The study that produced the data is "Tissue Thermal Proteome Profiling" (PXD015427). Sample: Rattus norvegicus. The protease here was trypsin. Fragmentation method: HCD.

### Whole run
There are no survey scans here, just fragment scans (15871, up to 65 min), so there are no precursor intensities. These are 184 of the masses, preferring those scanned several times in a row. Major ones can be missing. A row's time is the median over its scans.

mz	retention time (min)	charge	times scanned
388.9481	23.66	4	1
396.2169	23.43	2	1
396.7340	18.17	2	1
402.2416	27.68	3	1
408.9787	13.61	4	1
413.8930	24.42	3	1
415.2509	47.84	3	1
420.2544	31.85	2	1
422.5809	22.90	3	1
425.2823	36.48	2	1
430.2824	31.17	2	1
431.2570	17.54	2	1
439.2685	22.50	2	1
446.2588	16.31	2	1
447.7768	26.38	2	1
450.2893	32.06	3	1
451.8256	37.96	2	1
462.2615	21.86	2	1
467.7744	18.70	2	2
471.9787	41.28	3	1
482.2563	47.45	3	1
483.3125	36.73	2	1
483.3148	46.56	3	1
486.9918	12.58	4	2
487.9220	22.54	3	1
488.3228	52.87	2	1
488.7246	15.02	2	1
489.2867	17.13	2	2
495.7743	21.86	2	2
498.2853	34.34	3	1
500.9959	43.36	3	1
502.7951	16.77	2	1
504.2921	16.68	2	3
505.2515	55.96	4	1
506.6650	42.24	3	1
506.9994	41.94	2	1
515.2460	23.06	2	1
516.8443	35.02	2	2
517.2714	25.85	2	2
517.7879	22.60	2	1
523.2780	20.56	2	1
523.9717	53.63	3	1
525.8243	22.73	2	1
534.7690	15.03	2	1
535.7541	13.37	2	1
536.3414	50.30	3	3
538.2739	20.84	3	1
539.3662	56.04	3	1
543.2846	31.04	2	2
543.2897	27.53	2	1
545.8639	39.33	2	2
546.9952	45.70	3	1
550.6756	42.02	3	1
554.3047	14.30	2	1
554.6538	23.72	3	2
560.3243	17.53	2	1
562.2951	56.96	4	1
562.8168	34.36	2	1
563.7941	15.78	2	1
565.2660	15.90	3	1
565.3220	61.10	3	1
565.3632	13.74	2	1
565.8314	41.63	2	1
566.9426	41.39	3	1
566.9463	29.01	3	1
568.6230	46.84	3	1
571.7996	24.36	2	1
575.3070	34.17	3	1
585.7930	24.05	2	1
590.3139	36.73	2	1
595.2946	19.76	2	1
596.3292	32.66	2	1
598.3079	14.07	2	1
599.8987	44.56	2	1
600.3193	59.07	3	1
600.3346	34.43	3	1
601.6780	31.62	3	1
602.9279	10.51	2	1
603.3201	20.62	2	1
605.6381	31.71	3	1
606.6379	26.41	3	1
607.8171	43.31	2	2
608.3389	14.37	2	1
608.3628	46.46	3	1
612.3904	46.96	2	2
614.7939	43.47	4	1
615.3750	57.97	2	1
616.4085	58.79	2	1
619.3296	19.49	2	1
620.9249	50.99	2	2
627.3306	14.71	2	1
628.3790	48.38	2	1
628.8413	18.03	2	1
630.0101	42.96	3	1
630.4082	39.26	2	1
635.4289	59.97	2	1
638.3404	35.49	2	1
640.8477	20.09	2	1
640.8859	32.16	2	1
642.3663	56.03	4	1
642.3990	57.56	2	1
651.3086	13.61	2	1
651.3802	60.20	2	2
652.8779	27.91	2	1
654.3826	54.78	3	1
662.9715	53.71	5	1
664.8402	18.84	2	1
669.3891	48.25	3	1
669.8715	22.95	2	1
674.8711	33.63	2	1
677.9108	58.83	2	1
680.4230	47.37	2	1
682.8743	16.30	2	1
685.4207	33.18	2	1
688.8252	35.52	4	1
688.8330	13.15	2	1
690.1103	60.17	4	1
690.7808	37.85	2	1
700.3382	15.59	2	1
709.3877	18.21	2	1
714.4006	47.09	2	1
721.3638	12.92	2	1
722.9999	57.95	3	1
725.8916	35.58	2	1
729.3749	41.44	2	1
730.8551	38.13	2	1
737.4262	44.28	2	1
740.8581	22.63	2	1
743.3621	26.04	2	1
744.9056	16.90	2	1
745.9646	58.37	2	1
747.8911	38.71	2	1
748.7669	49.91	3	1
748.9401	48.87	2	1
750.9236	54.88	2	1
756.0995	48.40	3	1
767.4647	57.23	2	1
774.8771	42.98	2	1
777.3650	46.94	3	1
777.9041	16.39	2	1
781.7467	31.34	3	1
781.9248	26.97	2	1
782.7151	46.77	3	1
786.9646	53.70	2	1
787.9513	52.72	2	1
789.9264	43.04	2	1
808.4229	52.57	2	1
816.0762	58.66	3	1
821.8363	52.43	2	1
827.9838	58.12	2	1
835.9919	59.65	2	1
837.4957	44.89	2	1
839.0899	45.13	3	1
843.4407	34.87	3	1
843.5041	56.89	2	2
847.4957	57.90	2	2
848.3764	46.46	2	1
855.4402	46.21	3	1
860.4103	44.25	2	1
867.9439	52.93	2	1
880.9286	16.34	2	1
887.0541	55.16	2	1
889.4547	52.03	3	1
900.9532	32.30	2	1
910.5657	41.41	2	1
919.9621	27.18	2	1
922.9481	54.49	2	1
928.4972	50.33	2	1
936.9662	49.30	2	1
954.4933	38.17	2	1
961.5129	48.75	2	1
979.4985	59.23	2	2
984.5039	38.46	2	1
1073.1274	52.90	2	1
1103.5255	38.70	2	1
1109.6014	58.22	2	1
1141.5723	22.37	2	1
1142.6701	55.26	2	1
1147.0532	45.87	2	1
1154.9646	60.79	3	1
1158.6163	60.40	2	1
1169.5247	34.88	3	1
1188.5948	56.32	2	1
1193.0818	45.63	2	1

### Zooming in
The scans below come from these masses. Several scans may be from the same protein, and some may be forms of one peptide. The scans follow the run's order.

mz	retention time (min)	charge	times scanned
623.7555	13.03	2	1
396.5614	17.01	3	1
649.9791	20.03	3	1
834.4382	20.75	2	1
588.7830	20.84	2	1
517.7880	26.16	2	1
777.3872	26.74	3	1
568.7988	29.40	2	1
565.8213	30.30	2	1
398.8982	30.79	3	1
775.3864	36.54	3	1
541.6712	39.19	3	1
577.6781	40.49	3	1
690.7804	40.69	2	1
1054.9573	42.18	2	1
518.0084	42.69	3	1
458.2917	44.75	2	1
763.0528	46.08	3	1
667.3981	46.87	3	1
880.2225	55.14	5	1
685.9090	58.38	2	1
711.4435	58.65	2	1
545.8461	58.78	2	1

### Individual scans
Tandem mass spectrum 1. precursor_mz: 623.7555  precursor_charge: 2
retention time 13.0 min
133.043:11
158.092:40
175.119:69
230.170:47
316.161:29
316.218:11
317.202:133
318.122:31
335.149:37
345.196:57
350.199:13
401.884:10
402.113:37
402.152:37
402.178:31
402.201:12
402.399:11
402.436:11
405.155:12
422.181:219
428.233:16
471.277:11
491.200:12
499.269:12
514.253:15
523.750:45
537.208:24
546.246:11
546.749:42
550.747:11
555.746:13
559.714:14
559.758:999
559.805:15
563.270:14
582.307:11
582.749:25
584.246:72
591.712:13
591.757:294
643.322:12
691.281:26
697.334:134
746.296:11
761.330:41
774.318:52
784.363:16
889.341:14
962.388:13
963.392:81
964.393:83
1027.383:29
Fragment ions: y(1) +R (175.119); y(2) +C(+57.02) (335.149); y(3) +S (422.181); y(4) +D (537.208); b(1) +(+229.16)-D (345.196); b(3) +M(+15.99)A (563.270); y(1)-NH3 (158.092); y(2)-NH3 (318.122); y(3)-NH3 (405.155); y(6)-CH4SO (691.281); b(2)-CH4SO (428.233); b(3)-CH4SO (499.269); b(5)-CH4SO (761.330); a(1) (317.202); precursor-CH4SO²⁺ (591.757); Imm-C(cam) (133.043); cleaved tag (230.170)
Likeliest peptide: (+229.16)-DM(+15.99)AM(+15.99)DSC(+57.02)R (prob. 99%)
Source protein: Multifunctional procollagen lysine hydroxylase and glycosyltransferase LH3 (Plod3, Q5U367)

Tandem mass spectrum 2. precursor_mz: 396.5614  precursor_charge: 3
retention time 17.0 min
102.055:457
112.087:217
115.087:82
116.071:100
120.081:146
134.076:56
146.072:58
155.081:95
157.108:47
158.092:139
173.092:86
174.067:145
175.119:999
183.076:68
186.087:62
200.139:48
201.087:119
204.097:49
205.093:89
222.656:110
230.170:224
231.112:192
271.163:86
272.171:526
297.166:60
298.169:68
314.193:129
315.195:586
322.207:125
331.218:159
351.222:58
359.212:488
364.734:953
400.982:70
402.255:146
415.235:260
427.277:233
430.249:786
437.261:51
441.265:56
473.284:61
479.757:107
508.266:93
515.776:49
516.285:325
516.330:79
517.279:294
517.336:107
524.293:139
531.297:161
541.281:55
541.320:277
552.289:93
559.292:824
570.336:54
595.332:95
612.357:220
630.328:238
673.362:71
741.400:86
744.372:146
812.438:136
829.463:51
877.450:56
Fragment ions: y(1) +R (175.119); y(2) +R (331.218); y(3)²⁺ +L (222.656); y(5)²⁺ +AN (315.195); y(7) +AE (829.463); y(7)²⁺ (415.235); b(1) +(+229.16)-E (359.212); b(2) +A (430.249); b(3) +E (559.292); b(4) +A (630.328); b(5) +N (744.372); y(1)-H2O (157.108); y(1)-NH3 (158.092); y(2)-NH3 (314.193); y(3)-NH3 (427.277); y(4)-NH3 (541.320); y(4)-NH3²⁺ (271.163); y(5)-NH3 (612.357); y(6)-NH3 (741.400); y(7)-NH3 (812.438); b(3)-H2O (541.281); a(2) (402.255); a(3) (531.297); internal AE-CO (173.092); internal AE-H2O (183.076); internal AN (186.087); internal AE (201.087); Imm-E (102.055); Imm-R-NH3 (112.087); cleaved tag (230.170)
Likeliest peptide: (+229.16)-EAEANLRR (prob. 99%)
Source protein: E3 ubiquitin-protein ligase (Hectd1, D3ZLS5)

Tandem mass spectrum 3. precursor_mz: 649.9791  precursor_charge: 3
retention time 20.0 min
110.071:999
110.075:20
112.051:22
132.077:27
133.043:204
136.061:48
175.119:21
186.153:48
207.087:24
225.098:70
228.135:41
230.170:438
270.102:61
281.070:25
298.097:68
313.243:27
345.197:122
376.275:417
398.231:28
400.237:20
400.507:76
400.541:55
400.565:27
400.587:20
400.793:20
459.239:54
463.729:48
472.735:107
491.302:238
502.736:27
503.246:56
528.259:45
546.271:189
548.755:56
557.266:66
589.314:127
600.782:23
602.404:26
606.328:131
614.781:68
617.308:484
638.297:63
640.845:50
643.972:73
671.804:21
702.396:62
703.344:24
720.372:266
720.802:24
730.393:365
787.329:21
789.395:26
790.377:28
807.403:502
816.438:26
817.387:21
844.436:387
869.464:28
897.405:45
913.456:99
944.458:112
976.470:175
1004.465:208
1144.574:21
Fragment ions: y(1) +K(+229.16) (376.275); y(2) +D (491.302); y(3) +D (606.328); y(4) +N (720.372); y(5) +S (807.403); y(6) +H (944.458); y(6)²⁺ (472.735); b(1) +(+229.16)-D (345.197); b(2) +N (459.239); b(3) +S (546.271); b(4) +A (617.308); b(5) +L (730.393); b(6) +N (844.436); b(7) +C(+57.02) (1004.465); b(9)²⁺ +HS (614.781); b(10)²⁺ +N (671.804); y(4)-NH3 (703.344); y(5)-H2O (789.395); y(5)-NH3 (790.377); y(6)-H2O²⁺ (463.729); b(3)-H2O (528.259); b(11)-NH3²⁺ (720.802); a(4) (589.314); a(5) (702.396); a(6) (816.438); a(7) (976.470); precursor-H2O³⁺ (643.972); internal HS-H2O (207.087); internal HS (225.098); internal LN (228.135); internal C(+57.02)H-CO (270.102); internal C(+57.02)H (298.097); Imm-H (110.071); Imm-C(cam) (133.043); cleaved tag (230.170)
Likeliest peptide: (+229.16)-DNSALNC(+57.02)HSNDDK(+229.16) (prob. 99%)
Source protein: E3 ubiquitin-protein ligase (Hectd1, D3ZLS5)

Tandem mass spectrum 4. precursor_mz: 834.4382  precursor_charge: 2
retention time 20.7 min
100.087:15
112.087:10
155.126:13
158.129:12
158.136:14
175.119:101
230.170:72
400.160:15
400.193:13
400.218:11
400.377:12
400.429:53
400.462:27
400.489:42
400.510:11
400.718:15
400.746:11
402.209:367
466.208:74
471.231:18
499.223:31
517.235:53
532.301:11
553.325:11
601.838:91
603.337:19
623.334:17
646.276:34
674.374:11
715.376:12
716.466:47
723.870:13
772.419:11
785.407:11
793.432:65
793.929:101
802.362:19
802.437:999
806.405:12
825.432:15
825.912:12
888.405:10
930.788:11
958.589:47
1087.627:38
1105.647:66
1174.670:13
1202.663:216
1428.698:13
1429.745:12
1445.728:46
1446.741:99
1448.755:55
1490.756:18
Fragment ions: nothing assigned
Likeliest peptide: unknown

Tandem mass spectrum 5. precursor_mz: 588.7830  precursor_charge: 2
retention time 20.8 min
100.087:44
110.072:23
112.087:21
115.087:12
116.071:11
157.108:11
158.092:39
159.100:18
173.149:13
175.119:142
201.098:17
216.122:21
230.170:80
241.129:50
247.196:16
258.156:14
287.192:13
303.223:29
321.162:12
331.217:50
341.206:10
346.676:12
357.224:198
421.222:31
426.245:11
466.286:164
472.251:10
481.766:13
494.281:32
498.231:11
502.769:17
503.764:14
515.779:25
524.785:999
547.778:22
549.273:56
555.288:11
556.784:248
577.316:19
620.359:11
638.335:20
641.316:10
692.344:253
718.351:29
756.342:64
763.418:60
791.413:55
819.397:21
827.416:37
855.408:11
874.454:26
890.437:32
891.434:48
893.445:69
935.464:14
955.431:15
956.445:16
Fragment ions: y(1) +R (175.119); y(3) +VM(+15.99) (421.222); b(1) +(+229.16)-T (331.217); b(2) +Y (494.281); b(3) +M(+15.99) (641.316); b(4) +D (756.342); b(5) +V (855.408); y(1)-H2O (157.108); y(1)-NH3 (158.092); y(2)-CH4SO (258.156); y(3)-CH4SO (357.224); y(4)-CH4SO (472.251); b(3)-CH4SO (577.316); b(4)-CH4SO (692.344); b(5)-CH4SO (791.413); a(1) (303.223); a(2) (466.286); a(5) (827.416); precursor-CH4SO²⁺ (556.784); Imm-R-NH3 (112.087); cleaved tag (230.170)
Likeliest peptide: (+229.16)-TYM(+15.99)DVM(+15.99)R (prob. 99%)
Source protein: Splicing factor 3B subunit 1 (Sf3b1, G3V7T6)

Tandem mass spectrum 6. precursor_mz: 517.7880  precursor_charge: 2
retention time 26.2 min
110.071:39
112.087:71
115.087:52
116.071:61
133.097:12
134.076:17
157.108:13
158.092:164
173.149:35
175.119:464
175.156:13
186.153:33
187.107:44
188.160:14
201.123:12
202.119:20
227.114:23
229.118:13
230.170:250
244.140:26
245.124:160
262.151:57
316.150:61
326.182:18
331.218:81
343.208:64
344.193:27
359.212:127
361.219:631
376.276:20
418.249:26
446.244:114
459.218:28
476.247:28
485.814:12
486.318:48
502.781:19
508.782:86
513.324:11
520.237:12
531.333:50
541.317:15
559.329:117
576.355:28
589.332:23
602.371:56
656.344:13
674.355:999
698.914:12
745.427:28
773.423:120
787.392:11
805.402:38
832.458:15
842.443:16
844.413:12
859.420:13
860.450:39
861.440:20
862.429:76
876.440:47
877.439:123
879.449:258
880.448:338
Fragment ions: y(1) +R (175.119); y(2) +S (262.151); y(3) +V (361.219); y(4) +D (476.247); y(5) +L (589.332); b(1) +(+229.16)-E (359.212); b(2) +S (446.244); b(3) +L (559.329); b(4) +D (674.355); b(5) +V (773.423); b(6) +S (860.450); y(1)-H2O (157.108); y(1)-NH3 (158.092); y(2)-H2O (244.140); y(2)-NH3 (245.124); y(3)-H2O (343.208); y(3)-NH3 (344.193); y(4)-NH3 (459.218); b(3)-H2O (541.317); b(4)-H2O (656.344); b(6)-H2O (842.443); a(1) (331.218); a(2) (418.249); a(3) (531.333); a(5) (745.427); a(6) (832.458); precursor-H2O²⁺ (508.782); internal VS (187.107); internal SL (201.123); internal LD (229.118); internal SLD (316.150); Imm-R-NH3 (112.087); cleaved tag (230.170)
Likeliest peptide: (+229.16)-ESLDVSR (prob. 99%)
Source protein: Prolyl 3-hydroxylase 1 (P3h1, Q9R1J8)

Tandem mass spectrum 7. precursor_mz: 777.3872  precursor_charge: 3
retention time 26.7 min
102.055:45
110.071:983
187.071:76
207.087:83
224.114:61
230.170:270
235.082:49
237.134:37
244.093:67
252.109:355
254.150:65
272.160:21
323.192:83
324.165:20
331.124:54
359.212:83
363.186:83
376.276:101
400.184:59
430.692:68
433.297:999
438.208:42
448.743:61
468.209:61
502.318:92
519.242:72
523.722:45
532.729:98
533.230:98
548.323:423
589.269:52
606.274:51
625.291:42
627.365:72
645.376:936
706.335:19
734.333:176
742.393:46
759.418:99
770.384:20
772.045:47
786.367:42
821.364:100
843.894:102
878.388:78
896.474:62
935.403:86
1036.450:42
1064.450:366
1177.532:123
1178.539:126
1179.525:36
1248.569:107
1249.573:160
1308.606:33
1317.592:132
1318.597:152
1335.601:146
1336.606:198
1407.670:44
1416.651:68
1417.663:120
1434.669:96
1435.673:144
Fragment ions: y(1) +K(+229.16) (376.276); y(2) +G (433.297); y(3) +N(+0.98) (548.323); y(4) +P (645.376); y(4)²⁺ (323.192); y(5) +N (759.418); y(6) +H (896.474); y(6)²⁺ (448.743); b(1) +(+229.16)-E (359.212); b(2) +C(+57.02) (519.242); b(3) +S (606.274); b(4) +Q (734.333); b(5) +S (821.364); b(6) +G (878.388); b(7) +G (935.403); b(8) +E (1064.450); b(9) +L (1177.532); b(10) +A (1248.569); b(11) +S (1335.601); b(12) +V (1434.669); b(13)²⁺ +H (786.367); y(4)-H2O (627.365); y(5)-NH3 (742.393); b(11)-H2O (1317.592); b(12)-H2O (1416.651); a(4) (706.335); a(8) (1036.450); internal GE (187.071); internal HN-CO (224.114); internal VH (237.134); internal GGE (244.093); internal HN (252.109); internal LAS-H2O (254.150); internal LAS (272.160); internal SVH (324.165); internal SGGE (331.124); internal SVHN (438.208); Imm-E (102.055); Imm-H (110.071); cleaved tag (230.170); b(9) M+1 (1178.539); b(10) M+1 (1249.573); b(11)-H2O M+1 (1318.597); b(11) M+1 (1336.606); b(12) M+1 (1435.673)
Likeliest peptide: (+229.16)-EC(+57.02)SQSGGELASVHNPN(+0.98)GK(+229.16) (prob. 99%)
Source protein: Lymphocyte antigen 75 (Ly75, D3ZQK8)

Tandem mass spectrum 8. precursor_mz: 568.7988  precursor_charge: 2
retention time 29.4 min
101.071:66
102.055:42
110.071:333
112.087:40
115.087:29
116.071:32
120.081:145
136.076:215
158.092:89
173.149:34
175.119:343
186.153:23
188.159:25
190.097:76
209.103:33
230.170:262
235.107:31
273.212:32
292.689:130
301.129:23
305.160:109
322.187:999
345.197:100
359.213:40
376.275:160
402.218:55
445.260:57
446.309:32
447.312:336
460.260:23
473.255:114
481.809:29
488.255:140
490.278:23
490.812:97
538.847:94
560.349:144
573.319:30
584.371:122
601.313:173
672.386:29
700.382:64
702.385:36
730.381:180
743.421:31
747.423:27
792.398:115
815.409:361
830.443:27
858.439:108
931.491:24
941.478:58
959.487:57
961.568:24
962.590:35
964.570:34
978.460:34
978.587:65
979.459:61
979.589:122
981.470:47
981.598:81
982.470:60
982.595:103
Fragment ions: y(1) +R (175.119); y(2) +F (322.187); y(7) (792.398); b(1) +(+229.16)-D (345.197); b(2) +G (402.218); b(3) +A (473.255); b(4) +Q (601.313); b(5) +V (700.382); b(6) +D (815.409); y(1)-NH3 (158.092); y(2)-NH3 (305.160); a(3) (445.260); a(4) (573.319); a(5) (672.386); Imm-Q (101.071); Imm-R-NH3 (112.087); Imm-F (120.081); cleaved tag (230.170)
Likeliest peptide: (+229.16)-DGAQVDFR (prob. 99%)
Source protein: RNA binding motif protein 6 (Rbm6, A0A8I6A326)

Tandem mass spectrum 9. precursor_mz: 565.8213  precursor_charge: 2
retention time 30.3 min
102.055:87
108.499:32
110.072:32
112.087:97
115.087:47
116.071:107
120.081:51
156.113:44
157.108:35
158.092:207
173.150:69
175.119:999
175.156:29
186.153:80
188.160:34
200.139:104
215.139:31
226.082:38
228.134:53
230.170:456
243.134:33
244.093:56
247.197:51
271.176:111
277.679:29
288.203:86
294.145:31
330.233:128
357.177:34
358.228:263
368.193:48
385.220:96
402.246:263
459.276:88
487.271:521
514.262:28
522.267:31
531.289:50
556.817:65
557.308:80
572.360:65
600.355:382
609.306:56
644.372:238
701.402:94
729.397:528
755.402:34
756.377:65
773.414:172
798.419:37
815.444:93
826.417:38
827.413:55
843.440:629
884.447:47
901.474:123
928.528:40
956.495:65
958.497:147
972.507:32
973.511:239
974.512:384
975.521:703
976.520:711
Fragment ions: y(1) +R (175.119); y(2) +I (288.203); y(3) +N (402.246); y(4) +E (531.289); y(5) +L (644.372); y(6) +E (773.414); b(1) +(+229.16)-Q (358.228); b(2) +E (487.271); b(3) +L (600.355); b(4) +E (729.397); b(5) +N (843.440); y(1)-H2O (157.108); y(1)-NH3 (158.092); y(2)-NH3 (271.176); y(3)-NH3 (385.220); y(4)-NH3 (514.262); y(6)-H2O (755.402); b(5)-NH3 (826.417); a(1) (330.233); a(2) (459.276); a(3) (572.360); a(4) (701.402); a(5) (815.444); precursor-H2O²⁺ (556.817); precursor-NH3²⁺ (557.308); internal NI-CO (200.139); internal EL-CO (215.139); internal EN-H2O (226.082); internal NI (228.134); internal EL (243.134); internal EN (244.093); internal LEN (357.177); Imm-E (102.055); Imm-R-NH3 (112.087); cleaved tag (230.170)
Likeliest peptide: (+229.16)-QELENIR (prob. 65%); else (+229.16)-QELENLR (prob. 35%)
The sequence fits with Ile and with Leu.
Source protein: Bone marrow stromal antigen 2 (Bst2, Q811A2) (or a close relative)

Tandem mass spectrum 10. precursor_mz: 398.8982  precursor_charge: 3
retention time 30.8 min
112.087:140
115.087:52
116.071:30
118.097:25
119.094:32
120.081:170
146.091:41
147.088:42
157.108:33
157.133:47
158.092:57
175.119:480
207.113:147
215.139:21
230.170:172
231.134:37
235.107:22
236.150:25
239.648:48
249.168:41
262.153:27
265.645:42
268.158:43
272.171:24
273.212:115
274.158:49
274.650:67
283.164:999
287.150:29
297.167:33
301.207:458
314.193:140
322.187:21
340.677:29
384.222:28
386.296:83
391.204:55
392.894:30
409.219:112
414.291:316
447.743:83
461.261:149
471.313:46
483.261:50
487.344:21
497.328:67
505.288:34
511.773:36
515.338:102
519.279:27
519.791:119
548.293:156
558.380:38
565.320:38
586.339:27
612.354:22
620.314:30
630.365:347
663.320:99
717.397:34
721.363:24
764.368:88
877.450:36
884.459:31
Fragment ions: y(1) +R (175.119); y(3)²⁺ +FR (239.648); y(4) +S (565.320); y(4)²⁺ (283.164); y(5)²⁺ +D (340.677); y(6)²⁺ +T (391.204); y(7)²⁺ +L (447.743); b(1) +(+229.16)-A (301.207); b(2) +L (414.291); b(3) +T (515.338); b(4) +D (630.365); b(5) +S (717.397); y(1)-H2O (157.108); y(1)-NH3 (158.092); y(2)-NH3 (314.193); y(3)-NH3 (461.261); y(3)-NH3²⁺ (231.134); y(4)-NH3 (548.293); y(4)-H2O²⁺ (274.158); y(4)-NH3²⁺ (274.650); y(5)-NH3 (663.320); y(6)-NH3 (764.368); y(7)-NH3 (877.450); b(3)-H2O (497.328); b(4)-H2O (612.354); a(1) (273.212); a(2) (386.296); a(3) (487.344); precursor-H2O³⁺ (392.894); internal SF-CO (207.113); internal LT (215.139); internal SF (235.107); Imm-R-NH3 (112.087); Imm-F (120.081); cleaved tag (230.170)
Likeliest peptide: (+229.16)-ALTDSFRR (prob. 99%)
Source protein: Sorcin (Sri, A0ABK0LNI2)

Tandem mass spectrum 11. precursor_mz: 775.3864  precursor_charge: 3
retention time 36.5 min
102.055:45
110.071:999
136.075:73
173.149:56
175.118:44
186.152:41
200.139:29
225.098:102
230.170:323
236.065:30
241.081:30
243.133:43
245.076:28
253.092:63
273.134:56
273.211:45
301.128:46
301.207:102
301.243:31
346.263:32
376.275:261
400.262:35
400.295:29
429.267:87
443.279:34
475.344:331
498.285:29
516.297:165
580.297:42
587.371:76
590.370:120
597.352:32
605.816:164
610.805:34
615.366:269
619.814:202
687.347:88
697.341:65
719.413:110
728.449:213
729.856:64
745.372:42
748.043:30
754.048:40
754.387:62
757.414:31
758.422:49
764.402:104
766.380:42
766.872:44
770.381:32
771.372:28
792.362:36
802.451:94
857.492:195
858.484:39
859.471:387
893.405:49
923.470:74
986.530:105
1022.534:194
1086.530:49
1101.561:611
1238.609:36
Fragment ions: y(1) +K(+229.16) (376.275); y(2) +V (475.344); y(3) +D (590.370); y(4) +E (719.413); y(6) +GM(+15.99) (923.470); y(7) +Y (1086.530); b(1) +(+229.16)-A (301.207); b(2) +Q (429.267); b(3) +S (516.297); b(4) +V (615.366); b(5) +L (728.449); b(6) +E (857.492); b(7) +E (986.530); b(8) +D (1101.561); b(9) +H (1238.609); b(9)²⁺ (619.814); b(11)²⁺ +YG (729.856); y(5)-CH4SO (802.451); y(6)-CH4SO (859.471); y(7)-CH4SO (1022.534); b(3)-H2O (498.285); b(4)-H2O (597.352); b(9)-H2O²⁺ (610.805); a(1) (273.211); a(4) (587.371); internal DH-CO (225.098); internal LE (243.133); internal ED (245.076); internal DH (253.092); internal HY-CO (273.134); internal HY (301.128); Imm-E (102.055); Imm-H (110.071); Imm-Y (136.075); cleaved tag (230.170)
Likeliest peptide: (+229.16)-AQSVLEEDHYGM(+15.99)EDVK(+229.16) (prob. 99%)
Source protein: Lon protease homolog, mitochondrial (Lonp1, Q924S5)

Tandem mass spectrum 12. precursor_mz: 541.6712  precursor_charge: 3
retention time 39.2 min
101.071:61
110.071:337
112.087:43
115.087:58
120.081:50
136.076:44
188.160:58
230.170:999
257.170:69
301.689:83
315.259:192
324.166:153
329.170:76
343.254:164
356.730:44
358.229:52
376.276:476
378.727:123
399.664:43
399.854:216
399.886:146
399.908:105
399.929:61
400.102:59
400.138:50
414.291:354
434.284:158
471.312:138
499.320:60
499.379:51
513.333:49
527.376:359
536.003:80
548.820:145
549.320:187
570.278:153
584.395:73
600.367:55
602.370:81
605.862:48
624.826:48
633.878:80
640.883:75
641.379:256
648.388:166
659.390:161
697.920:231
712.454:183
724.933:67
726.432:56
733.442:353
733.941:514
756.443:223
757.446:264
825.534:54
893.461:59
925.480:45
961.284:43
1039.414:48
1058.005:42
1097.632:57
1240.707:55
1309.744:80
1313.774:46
Fragment ions: y(1) +K(+229.16) (376.276); y(3) +PE (602.370); y(3)²⁺ (301.689); y(4) +G (659.390); y(5) +P (756.443); y(5)²⁺ (378.727); y(8)²⁺ +PSR (548.820); y(10)²⁺ +AL (640.883); b(1) +(+229.16)-L (343.254); b(2) +A (414.291); b(3) +L (527.376); b(6)²⁺ +PSR (434.284); y(4)-H2O (641.379); a(1) (315.259); a(3) (499.379); Imm-R-NH3 (112.087); cleaved tag (230.170); y(8)²⁺ M+1 (549.320)
Likeliest peptide: (+229.16)-LALPSRPGPEK(+229.16) (prob. 99%)
Source protein: Uncharacterized protein C19orf47 homolog (A0JPQ7)

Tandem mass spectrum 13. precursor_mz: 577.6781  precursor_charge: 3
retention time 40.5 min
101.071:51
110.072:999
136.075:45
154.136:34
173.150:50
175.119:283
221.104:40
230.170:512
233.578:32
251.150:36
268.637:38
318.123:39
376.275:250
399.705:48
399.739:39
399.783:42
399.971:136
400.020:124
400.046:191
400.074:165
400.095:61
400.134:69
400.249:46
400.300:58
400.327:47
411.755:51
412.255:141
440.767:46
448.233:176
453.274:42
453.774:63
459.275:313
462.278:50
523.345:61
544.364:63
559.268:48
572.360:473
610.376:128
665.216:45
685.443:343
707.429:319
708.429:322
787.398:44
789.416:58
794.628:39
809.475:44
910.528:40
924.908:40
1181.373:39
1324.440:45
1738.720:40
Fragment ions: y(1) +K(+229.16) (376.275); y(2) +F (523.345); y(3) +S (610.376); y(4) +P (707.429); b(2) +(+229.16)-TQ (459.275); b(3) +I (572.360); b(4) +I (685.443); b(5)²⁺ +H (411.755); b(6)²⁺ +T (462.278); b(6)-H2O²⁺ (453.274); a(3) (544.364); internal IH (251.150); Imm-Q (101.071); Imm-H (110.072); cleaved tag (230.170)
Likeliest peptide: (+229.16)-TQIIHTTPSFK(+229.16) (prob. 99%)
Source protein: Sosondowah ankyrin repeat domain family member C (Sowahc, A0A8I5ZZT6)

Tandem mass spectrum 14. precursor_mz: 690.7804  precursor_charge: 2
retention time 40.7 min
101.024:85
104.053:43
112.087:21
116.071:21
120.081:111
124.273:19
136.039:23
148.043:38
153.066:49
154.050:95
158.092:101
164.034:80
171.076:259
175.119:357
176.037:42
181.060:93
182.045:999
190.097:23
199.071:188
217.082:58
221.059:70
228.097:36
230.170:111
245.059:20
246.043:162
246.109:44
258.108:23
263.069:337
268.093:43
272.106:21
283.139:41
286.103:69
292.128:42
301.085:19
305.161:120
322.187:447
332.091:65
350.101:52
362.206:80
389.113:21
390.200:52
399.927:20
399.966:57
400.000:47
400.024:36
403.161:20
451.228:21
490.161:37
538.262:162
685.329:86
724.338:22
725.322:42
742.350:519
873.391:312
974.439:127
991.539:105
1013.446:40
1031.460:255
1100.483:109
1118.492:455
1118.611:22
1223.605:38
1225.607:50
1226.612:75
Fragment ions: y(1) +R (175.119); y(2) +F (322.187); y(3) +E (451.228); y(4) +S (538.262); y(5) +F (685.329); y(6) +G (742.350); y(7) +M (873.391); y(8) +T (974.439); y(9) +G (1031.460); y(10) +S (1118.492); b(2) +DM(+15.99) (263.069); b(3) +S (350.101); y(1)-NH3 (158.092); y(2)-NH3 (305.161); y(6)-H2O (724.338); y(6)-NH3 (725.322); y(9)-H2O (1013.446); y(10)-H2O (1100.483); b(2)-CH4SO (199.071); b(2)-H2O (245.059); b(3)-CH4SO (286.103); b(3)-H2O (332.091); b(4)-H2O (389.113); b(5)-H2O (490.161); internal SE (217.082); internal SGT-H2O (228.097); internal SGT (246.109); internal GFS (292.128); Imm-M (104.053); Imm-R-NH3 (112.087); Imm-F (120.081)
Likeliest peptide: DM(+15.99)SGTMGFSEFR (prob. 99%)
Source protein: Sorcin (Sri, A0ABK0LNI2)

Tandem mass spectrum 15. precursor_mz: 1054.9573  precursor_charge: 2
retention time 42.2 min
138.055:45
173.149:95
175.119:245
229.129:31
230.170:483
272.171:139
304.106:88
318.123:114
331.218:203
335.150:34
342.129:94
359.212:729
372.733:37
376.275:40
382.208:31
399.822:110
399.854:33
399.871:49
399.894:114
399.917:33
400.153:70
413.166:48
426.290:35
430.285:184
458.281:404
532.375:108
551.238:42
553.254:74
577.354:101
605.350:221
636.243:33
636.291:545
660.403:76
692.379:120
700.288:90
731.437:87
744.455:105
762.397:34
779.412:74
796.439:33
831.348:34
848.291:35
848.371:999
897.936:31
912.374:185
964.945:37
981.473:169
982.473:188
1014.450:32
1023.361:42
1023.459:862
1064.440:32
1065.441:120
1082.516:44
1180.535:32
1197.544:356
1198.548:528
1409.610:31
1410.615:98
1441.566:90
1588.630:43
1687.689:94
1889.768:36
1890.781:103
Fragment ions: y(1) +R (175.119); y(2) +C(+57.02) (335.150); y(4) +AF (553.254); y(5) +M(+15.99) (700.288); y(7) +PD (912.374); b(1) +(+229.16)-E (359.212); b(2) +V (458.281); b(3) +F (605.350); b(4) +S (692.379); b(5) +S (779.412); b(7) +SD (981.473); b(8) +T (1082.516); b(9) +D (1197.544); b(11) +PD (1409.610); y(2)-NH3 (318.123); y(5)-CH4SO (636.291); y(7)-CH4SO (848.371); y(9)-CH4SO (1064.440); a(1) (331.218); a(2) (430.285); a(3) (577.354); cleaved tag (230.170); b(7) M+1 (982.473)
Likeliest peptide: (+229.16)-EVFSSSDTDPDM(+15.99)AFC(+57.02)R (prob. 99%)
Source protein: Multifunctional procollagen lysine hydroxylase and glycosyltransferase LH3 (Plod3, Q5U367)

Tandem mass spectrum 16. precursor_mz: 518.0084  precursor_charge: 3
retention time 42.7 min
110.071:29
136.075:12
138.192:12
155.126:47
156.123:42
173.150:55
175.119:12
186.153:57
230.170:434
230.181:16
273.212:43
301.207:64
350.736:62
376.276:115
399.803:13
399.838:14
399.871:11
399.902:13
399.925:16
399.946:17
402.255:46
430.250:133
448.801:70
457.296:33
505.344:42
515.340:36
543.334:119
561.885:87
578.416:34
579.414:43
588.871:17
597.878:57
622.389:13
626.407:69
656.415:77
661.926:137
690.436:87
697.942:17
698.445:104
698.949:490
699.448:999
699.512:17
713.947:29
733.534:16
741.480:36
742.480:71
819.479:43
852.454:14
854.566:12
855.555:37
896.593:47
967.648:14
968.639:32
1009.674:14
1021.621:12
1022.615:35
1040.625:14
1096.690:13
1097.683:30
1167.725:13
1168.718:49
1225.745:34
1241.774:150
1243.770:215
Fragment ions: y(1) +K(+229.16) (376.276); y(2) +K(+229.16) (733.534); y(3) +Y (896.593); y(3)²⁺ (448.801); y(4) +L (1009.674); y(4)²⁺ (505.344); y(5)²⁺ +L (561.885); y(6)²⁺ +E (626.407); b(1) +(+229.16)-A (301.207); b(2) +E (430.250); b(3) +L (543.334); b(4) +L (656.415); b(5) +Y (819.479); b(6)²⁺ +K(+229.16) (588.871); a(1) (273.212); a(2) (402.255); a(3) (515.340); Imm-Y (136.075); cleaved tag (230.170)
Likeliest peptide: (+229.16)-AELLYK(+229.16)K(+229.16) (prob. 99%)
Source protein: Histidine--tRNA ligase, cytoplasmic (Hars1, Q4QQV4)

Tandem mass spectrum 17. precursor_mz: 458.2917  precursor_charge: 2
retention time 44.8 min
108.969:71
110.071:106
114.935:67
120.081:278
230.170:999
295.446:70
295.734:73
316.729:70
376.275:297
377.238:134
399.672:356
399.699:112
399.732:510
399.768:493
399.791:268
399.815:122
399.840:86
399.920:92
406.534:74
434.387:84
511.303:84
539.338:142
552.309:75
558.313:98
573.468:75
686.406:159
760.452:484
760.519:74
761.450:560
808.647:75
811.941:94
Fragment ions: nothing assigned
Likeliest peptide: unassigned

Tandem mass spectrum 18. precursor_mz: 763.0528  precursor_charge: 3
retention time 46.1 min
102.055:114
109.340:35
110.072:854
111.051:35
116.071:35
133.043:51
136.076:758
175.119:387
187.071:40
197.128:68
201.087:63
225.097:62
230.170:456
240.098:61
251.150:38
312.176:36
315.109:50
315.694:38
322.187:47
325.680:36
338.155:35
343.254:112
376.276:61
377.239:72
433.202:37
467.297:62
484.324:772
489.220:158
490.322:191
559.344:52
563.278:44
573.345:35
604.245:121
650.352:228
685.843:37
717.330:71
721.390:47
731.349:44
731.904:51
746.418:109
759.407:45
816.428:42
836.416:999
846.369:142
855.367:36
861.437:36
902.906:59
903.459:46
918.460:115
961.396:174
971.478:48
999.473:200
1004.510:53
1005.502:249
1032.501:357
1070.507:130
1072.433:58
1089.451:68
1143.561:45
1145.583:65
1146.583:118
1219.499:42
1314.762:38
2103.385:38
Fragment ions: y(1) +R (175.119); y(4) +PVL (484.324); y(6) +FD (746.418); y(7) +D (861.437); y(8) +G (918.460); y(9) +S (1005.502); b(1) +(+229.16)-L (343.254); b(3) +TE (573.345); b(5) +GE (759.407); b(6) +G (816.428); b(7) +S (903.459); b(8) +E (1032.501); b(9) +I (1145.583); y(4)-NH3 (467.297); a(8) (1004.510); Imm-E (102.055); Imm-H (110.072); cleaved tag (230.170)
Likeliest peptide: (+229.16)-LTEGEGSEIHSGDFDPVLR (prob. 99%)
Source protein: MAX gene-associated protein (Mga, A0A8I6AGZ4)

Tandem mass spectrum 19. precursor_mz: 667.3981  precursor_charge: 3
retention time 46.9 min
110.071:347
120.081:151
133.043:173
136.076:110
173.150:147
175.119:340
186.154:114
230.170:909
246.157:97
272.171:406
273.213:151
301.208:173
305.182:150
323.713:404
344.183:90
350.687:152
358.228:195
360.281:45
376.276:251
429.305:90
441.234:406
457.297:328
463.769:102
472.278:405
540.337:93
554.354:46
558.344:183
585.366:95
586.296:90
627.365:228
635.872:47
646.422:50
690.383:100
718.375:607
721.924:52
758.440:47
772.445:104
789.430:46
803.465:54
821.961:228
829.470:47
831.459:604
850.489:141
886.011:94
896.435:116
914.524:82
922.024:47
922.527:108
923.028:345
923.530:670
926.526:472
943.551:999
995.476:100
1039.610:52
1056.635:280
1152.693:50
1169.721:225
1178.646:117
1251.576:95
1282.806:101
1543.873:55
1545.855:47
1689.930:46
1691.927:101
Fragment ions: y(1) +K(+229.16) (376.276); y(3) +NR (646.422); y(3)²⁺ (323.713); y(6) +PAE (943.551); y(6)²⁺ (472.278); y(7) +L (1056.635); y(8) +I (1169.721); y(8)²⁺ (585.366); y(9) +I (1282.806); y(10)²⁺ +C(+57.02) (721.924); y(11) +T (1543.873); y(11)²⁺ (772.445); y(13)²⁺ +GV (850.489); b(1) +(+229.16)-A (301.208); b(2) +G (358.228); b(3) +V (457.297); b(4) +T (558.344); b(5) +C(+57.02) (718.375); b(6) +I (831.459); y(4)-NH3 (758.440); y(5)-NH3 (829.470); y(6)-NH3²⁺ (463.769); y(8)-NH3 (1152.693); b(4)-H2O (540.337); b(7)-H2O (926.526); b(8)-H2O (1039.610); a(1) (273.213); a(3) (429.305); a(5) (690.383); a(6) (803.465); Imm-C(cam) (133.043); cleaved tag (230.170)
Likeliest peptide: (+229.16)-AGVTC(+57.02)IILPAENRK(+229.16) (prob. 99%)
Source protein: Lon protease homolog, mitochondrial (Lonp1, Q924S5)

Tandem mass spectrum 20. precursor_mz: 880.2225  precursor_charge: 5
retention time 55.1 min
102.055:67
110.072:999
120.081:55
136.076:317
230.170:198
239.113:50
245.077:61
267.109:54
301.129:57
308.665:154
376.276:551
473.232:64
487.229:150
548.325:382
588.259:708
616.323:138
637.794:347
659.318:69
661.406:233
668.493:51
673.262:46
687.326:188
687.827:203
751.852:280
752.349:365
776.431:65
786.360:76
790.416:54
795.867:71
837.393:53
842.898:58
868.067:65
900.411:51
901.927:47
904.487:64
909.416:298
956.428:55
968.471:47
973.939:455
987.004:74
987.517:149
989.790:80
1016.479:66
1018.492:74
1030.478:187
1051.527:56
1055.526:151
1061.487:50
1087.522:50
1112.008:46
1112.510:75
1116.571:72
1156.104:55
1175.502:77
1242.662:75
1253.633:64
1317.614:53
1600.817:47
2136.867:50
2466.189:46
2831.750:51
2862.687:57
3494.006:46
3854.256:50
Fragment ions: y(1) +K(+229.16) (376.276); y(3) +GD (548.325); y(4) +L (661.406); y(5) +D (776.431); y(6) +Q (904.487); y(7) +M(+15.99) (1051.527); y(9) +HE (1317.614); y(9)²⁺ (659.318); y(16)²⁺ (1018.492); b(3) +(+229.16)-RDD (616.323); b(3)²⁺ (308.665); b(6)²⁺ +NNE (487.229); b(8) +SD (1175.502); b(8)²⁺ (588.259); b(9)²⁺ +V (637.794); b(10)²⁺ +V (687.326); b(11)²⁺ +E (751.852); b(14)²⁺ +SLD (909.416); b(15)²⁺ +E (973.939); b(16)²⁺ +I (1030.478); b(17)²⁺ +Y (1112.008); y(8)-CH4SO (1116.571); y(9)-CH4SO (1253.633); b(6)-NH3 (956.428); b(12)-H2O²⁺ (786.360); b(13)-H2O²⁺ (842.898); b(14)-H2O²⁺ (900.411); internal HT (239.113); internal DE (245.077); internal HE (267.109); internal YH (301.129); Imm-E (102.055); Imm-H (110.072); Imm-F (120.081); Imm-Y (136.076); cleaved tag (230.170); b(10)²⁺ M+1 (687.827); b(11)²⁺ M+1 (752.349); b(17)²⁺ M+1 (1112.510)
Likeliest peptide: (+229.16)-RDDNNESDVVESLDEIYHTGTFAQIHEM(+15.99)QDLGDK(+229.16) picked at isotope +2 (prob. 98%)
Source protein: Lon protease homolog, mitochondrial (Lonp1, Q924S5)

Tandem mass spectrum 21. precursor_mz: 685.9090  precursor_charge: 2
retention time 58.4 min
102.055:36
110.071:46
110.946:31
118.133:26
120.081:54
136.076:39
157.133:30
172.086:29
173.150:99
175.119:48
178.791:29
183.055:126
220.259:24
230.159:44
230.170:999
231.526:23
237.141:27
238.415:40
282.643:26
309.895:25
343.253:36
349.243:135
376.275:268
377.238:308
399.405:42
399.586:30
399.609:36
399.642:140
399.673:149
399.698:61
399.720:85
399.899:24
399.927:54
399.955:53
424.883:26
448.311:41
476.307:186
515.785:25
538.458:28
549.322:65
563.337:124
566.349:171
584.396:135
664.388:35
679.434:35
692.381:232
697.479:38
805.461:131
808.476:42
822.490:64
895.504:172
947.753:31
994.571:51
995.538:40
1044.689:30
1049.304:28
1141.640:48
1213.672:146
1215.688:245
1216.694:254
Fragment ions: y(1) +K(+229.16) (376.275); y(2) +W(+3.99) (566.349); y(3) +L (679.434); y(4) +E (808.476); y(5) +S (895.504); y(6) +V (994.571); b(1) +(+229.16)-F (377.238); b(2) +V (476.307); b(3) +S (563.337); b(4) +E (692.381); b(5) +L (805.461); b(6) +W(+3.99) (995.538); y(2)-NH3 (549.322); a(1) (349.243); a(2) (448.311); a(4) (664.388); Imm-E (102.055); Imm-F (120.081); cleaved tag (230.170)
Likeliest peptide: (+229.16)-FVSELW(+3.99)K(+229.16) (prob. 90%)
Source protein: Myosin-9 (Myh9, Q62812)

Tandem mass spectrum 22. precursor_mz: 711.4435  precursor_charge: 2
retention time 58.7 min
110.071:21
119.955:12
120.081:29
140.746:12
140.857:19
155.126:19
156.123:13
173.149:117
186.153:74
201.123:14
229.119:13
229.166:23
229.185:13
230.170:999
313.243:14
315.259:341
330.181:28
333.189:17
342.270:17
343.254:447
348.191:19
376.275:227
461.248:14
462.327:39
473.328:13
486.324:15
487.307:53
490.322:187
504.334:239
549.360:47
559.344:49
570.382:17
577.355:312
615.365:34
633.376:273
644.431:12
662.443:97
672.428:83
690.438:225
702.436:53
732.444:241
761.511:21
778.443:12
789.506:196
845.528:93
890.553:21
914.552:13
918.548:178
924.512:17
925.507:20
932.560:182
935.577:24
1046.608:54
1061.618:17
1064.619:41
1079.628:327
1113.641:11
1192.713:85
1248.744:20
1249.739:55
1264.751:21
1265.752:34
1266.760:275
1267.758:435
Fragment ions: y(1) +K(+229.16) (376.275); y(2) +Q (504.334); y(3) +E (633.376); y(4) +V (732.444); y(5) +I (845.528); y(6) +S (932.560); y(7) +F (1079.628); b(1) +(+229.16)-I (343.254); b(2) +F (490.322); b(3) +S (577.355); b(4) +I (690.438); b(5) +V (789.506); b(6) +E (918.548); b(7) +Q (1046.608); y(2)-H2O (486.324); y(2)-NH3 (487.307); y(3)-H2O (615.365); y(6)-H2O (914.552); y(7)-H2O (1061.618); b(3)-H2O (559.344); b(4)-H2O (672.428); a(1) (315.259); a(2) (462.327); a(3) (549.360); a(4) (662.443); a(5) (761.511); a(6) (890.553); precursor-H2O²⁺ (702.436); internal SI (201.123); internal VE (229.119); internal FSI-H2O (330.181); internal FSI (348.191); Imm-F (120.081); cleaved tag (230.170)
Likeliest peptide: (+229.16)-IFSIVEQK(+229.16) (prob. 99%)
Source protein: Histidine--tRNA ligase, cytoplasmic (Hars1, Q4QQV4)

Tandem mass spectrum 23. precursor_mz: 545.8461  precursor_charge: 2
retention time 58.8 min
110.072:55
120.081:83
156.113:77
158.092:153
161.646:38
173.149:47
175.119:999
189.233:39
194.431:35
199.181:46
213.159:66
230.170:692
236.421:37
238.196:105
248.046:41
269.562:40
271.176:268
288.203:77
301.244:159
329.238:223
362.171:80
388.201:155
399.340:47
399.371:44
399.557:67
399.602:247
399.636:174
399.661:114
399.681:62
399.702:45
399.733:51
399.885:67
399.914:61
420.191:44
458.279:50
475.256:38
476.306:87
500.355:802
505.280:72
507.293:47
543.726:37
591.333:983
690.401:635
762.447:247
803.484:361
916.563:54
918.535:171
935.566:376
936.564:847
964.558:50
Fragment ions: y(1) +R (175.119); y(2) +I (288.203); y(4) +VI (500.355); y(6) +FD (762.447); b(1) +(+229.16)-V (329.238); b(2) +F (476.306); b(3) +D (591.333); b(4) +V (690.401); b(5) +I (803.484); b(6) +I (916.563); y(1)-NH3 (158.092); y(2)-NH3 (271.176); a(1) (301.244); internal VI (213.159); internal FDV (362.171); internal FDVI (475.256); Imm-F (120.081); cleaved tag (230.170)
Likeliest peptide: (+229.16)-VFDVIIR (prob. 99%)
Source protein: Histidine--tRNA ligase, cytoplasmic (Hars1, Q4QQV4)

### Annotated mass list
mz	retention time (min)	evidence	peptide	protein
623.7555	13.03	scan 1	(+229.16)-DM(+15.99)AM(+15.99)DSC(+57.02)R	Plod3
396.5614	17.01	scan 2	(+229.16)-EAEANLRR	Hectd1
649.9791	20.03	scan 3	(+229.16)-DNSALNC(+57.02)HSNDDK(+229.16)	Hectd1
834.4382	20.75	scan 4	unknown	-
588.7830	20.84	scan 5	(+229.16)-TYM(+15.99)DVM(+15.99)R	Sf3b1
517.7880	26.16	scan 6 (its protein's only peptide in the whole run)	(+229.16)-ESLDVSR	P3h1 (rests on one peptide)
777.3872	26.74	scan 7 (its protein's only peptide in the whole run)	(+229.16)-EC(+57.02)SQSGGELASVHNPN(+0.98)GK(+229.16)	Ly75 (rests on one peptide)
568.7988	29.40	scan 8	(+229.16)-DGAQVDFR	Rbm6
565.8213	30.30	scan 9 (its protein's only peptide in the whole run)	(+229.16)-QELENIR (I or L uncertain)	Bst2 (or a close relative) (rests on one peptide)
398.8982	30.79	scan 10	(+229.16)-ALTDSFRR	Sri
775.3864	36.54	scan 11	(+229.16)-AQSVLEEDHYGM(+15.99)EDVK(+229.16)	Lonp1
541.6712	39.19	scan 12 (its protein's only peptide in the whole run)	(+229.16)-LALPSRPGPEK(+229.16)	Uncharacterized protein C19orf47 homolog (A0JPQ7) (rests on one peptide)
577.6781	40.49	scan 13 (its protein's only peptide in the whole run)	(+229.16)-TQIIHTTPSFK(+229.16)	Sowahc (rests on one peptide)
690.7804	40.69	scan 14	DM(+15.99)SGTMGFSEFR	Sri
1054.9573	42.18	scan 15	(+229.16)-EVFSSSDTDPDM(+15.99)AFC(+57.02)R	Plod3
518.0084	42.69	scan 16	(+229.16)-AELLYK(+229.16)K(+229.16)	Hars1
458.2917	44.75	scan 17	unknown	-
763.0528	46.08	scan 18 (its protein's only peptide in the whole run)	(+229.16)-LTEGEGSEIHSGDFDPVLR	Mga (rests on one peptide)
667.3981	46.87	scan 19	(+229.16)-AGVTC(+57.02)IILPAENRK(+229.16)	Lonp1
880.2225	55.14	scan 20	(+229.16)-RDDNNESDVVESLDEIYHTGTFAQIHEM(+15.99)QDLGDK(+229.16) picked at isotope +2	Lonp1
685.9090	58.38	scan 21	(+229.16)-FVSELW(+3.99)K(+229.16)	Myh9
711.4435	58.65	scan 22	(+229.16)-IFSIVEQK(+229.16)	Hars1
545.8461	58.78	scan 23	(+229.16)-VFDVIIR	Hars1

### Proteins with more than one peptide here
- Scans 1 and 15: 2 peptides of Multifunctional procollagen lysine hydroxylase and glycosyltransferase LH3 (Plod3, Q5U367). These scans cover residues 376-383 and 483-498 of its 741 residues.
- Scans 2 and 3: 2 peptides of E3 ubiquitin-protein ligase (Hectd1, D3ZLS5). These scans cover residues 1121-1133 and 1254-1261 of its 2610 residues.
- Scans 10 and 14: 2 peptides of Sorcin (Sri, A0ABK0LNI2). These scans cover residues 125-136 and 208-215 of its 235 residues.
- Scans 11, 19 and 20: 3 peptides of Lon protease homolog, mitochondrial (Lonp1, Q924S5). These scans cover residues 158-191, 473-488 and 895-908 of its 950 residues.
- Scans 16, 22 and 23: 3 peptides of Histidine--tRNA ligase, cytoplasmic (Hars1, Q4QQV4). These scans cover residues 76-82, 389-396 and 438-444 of its 508 residues.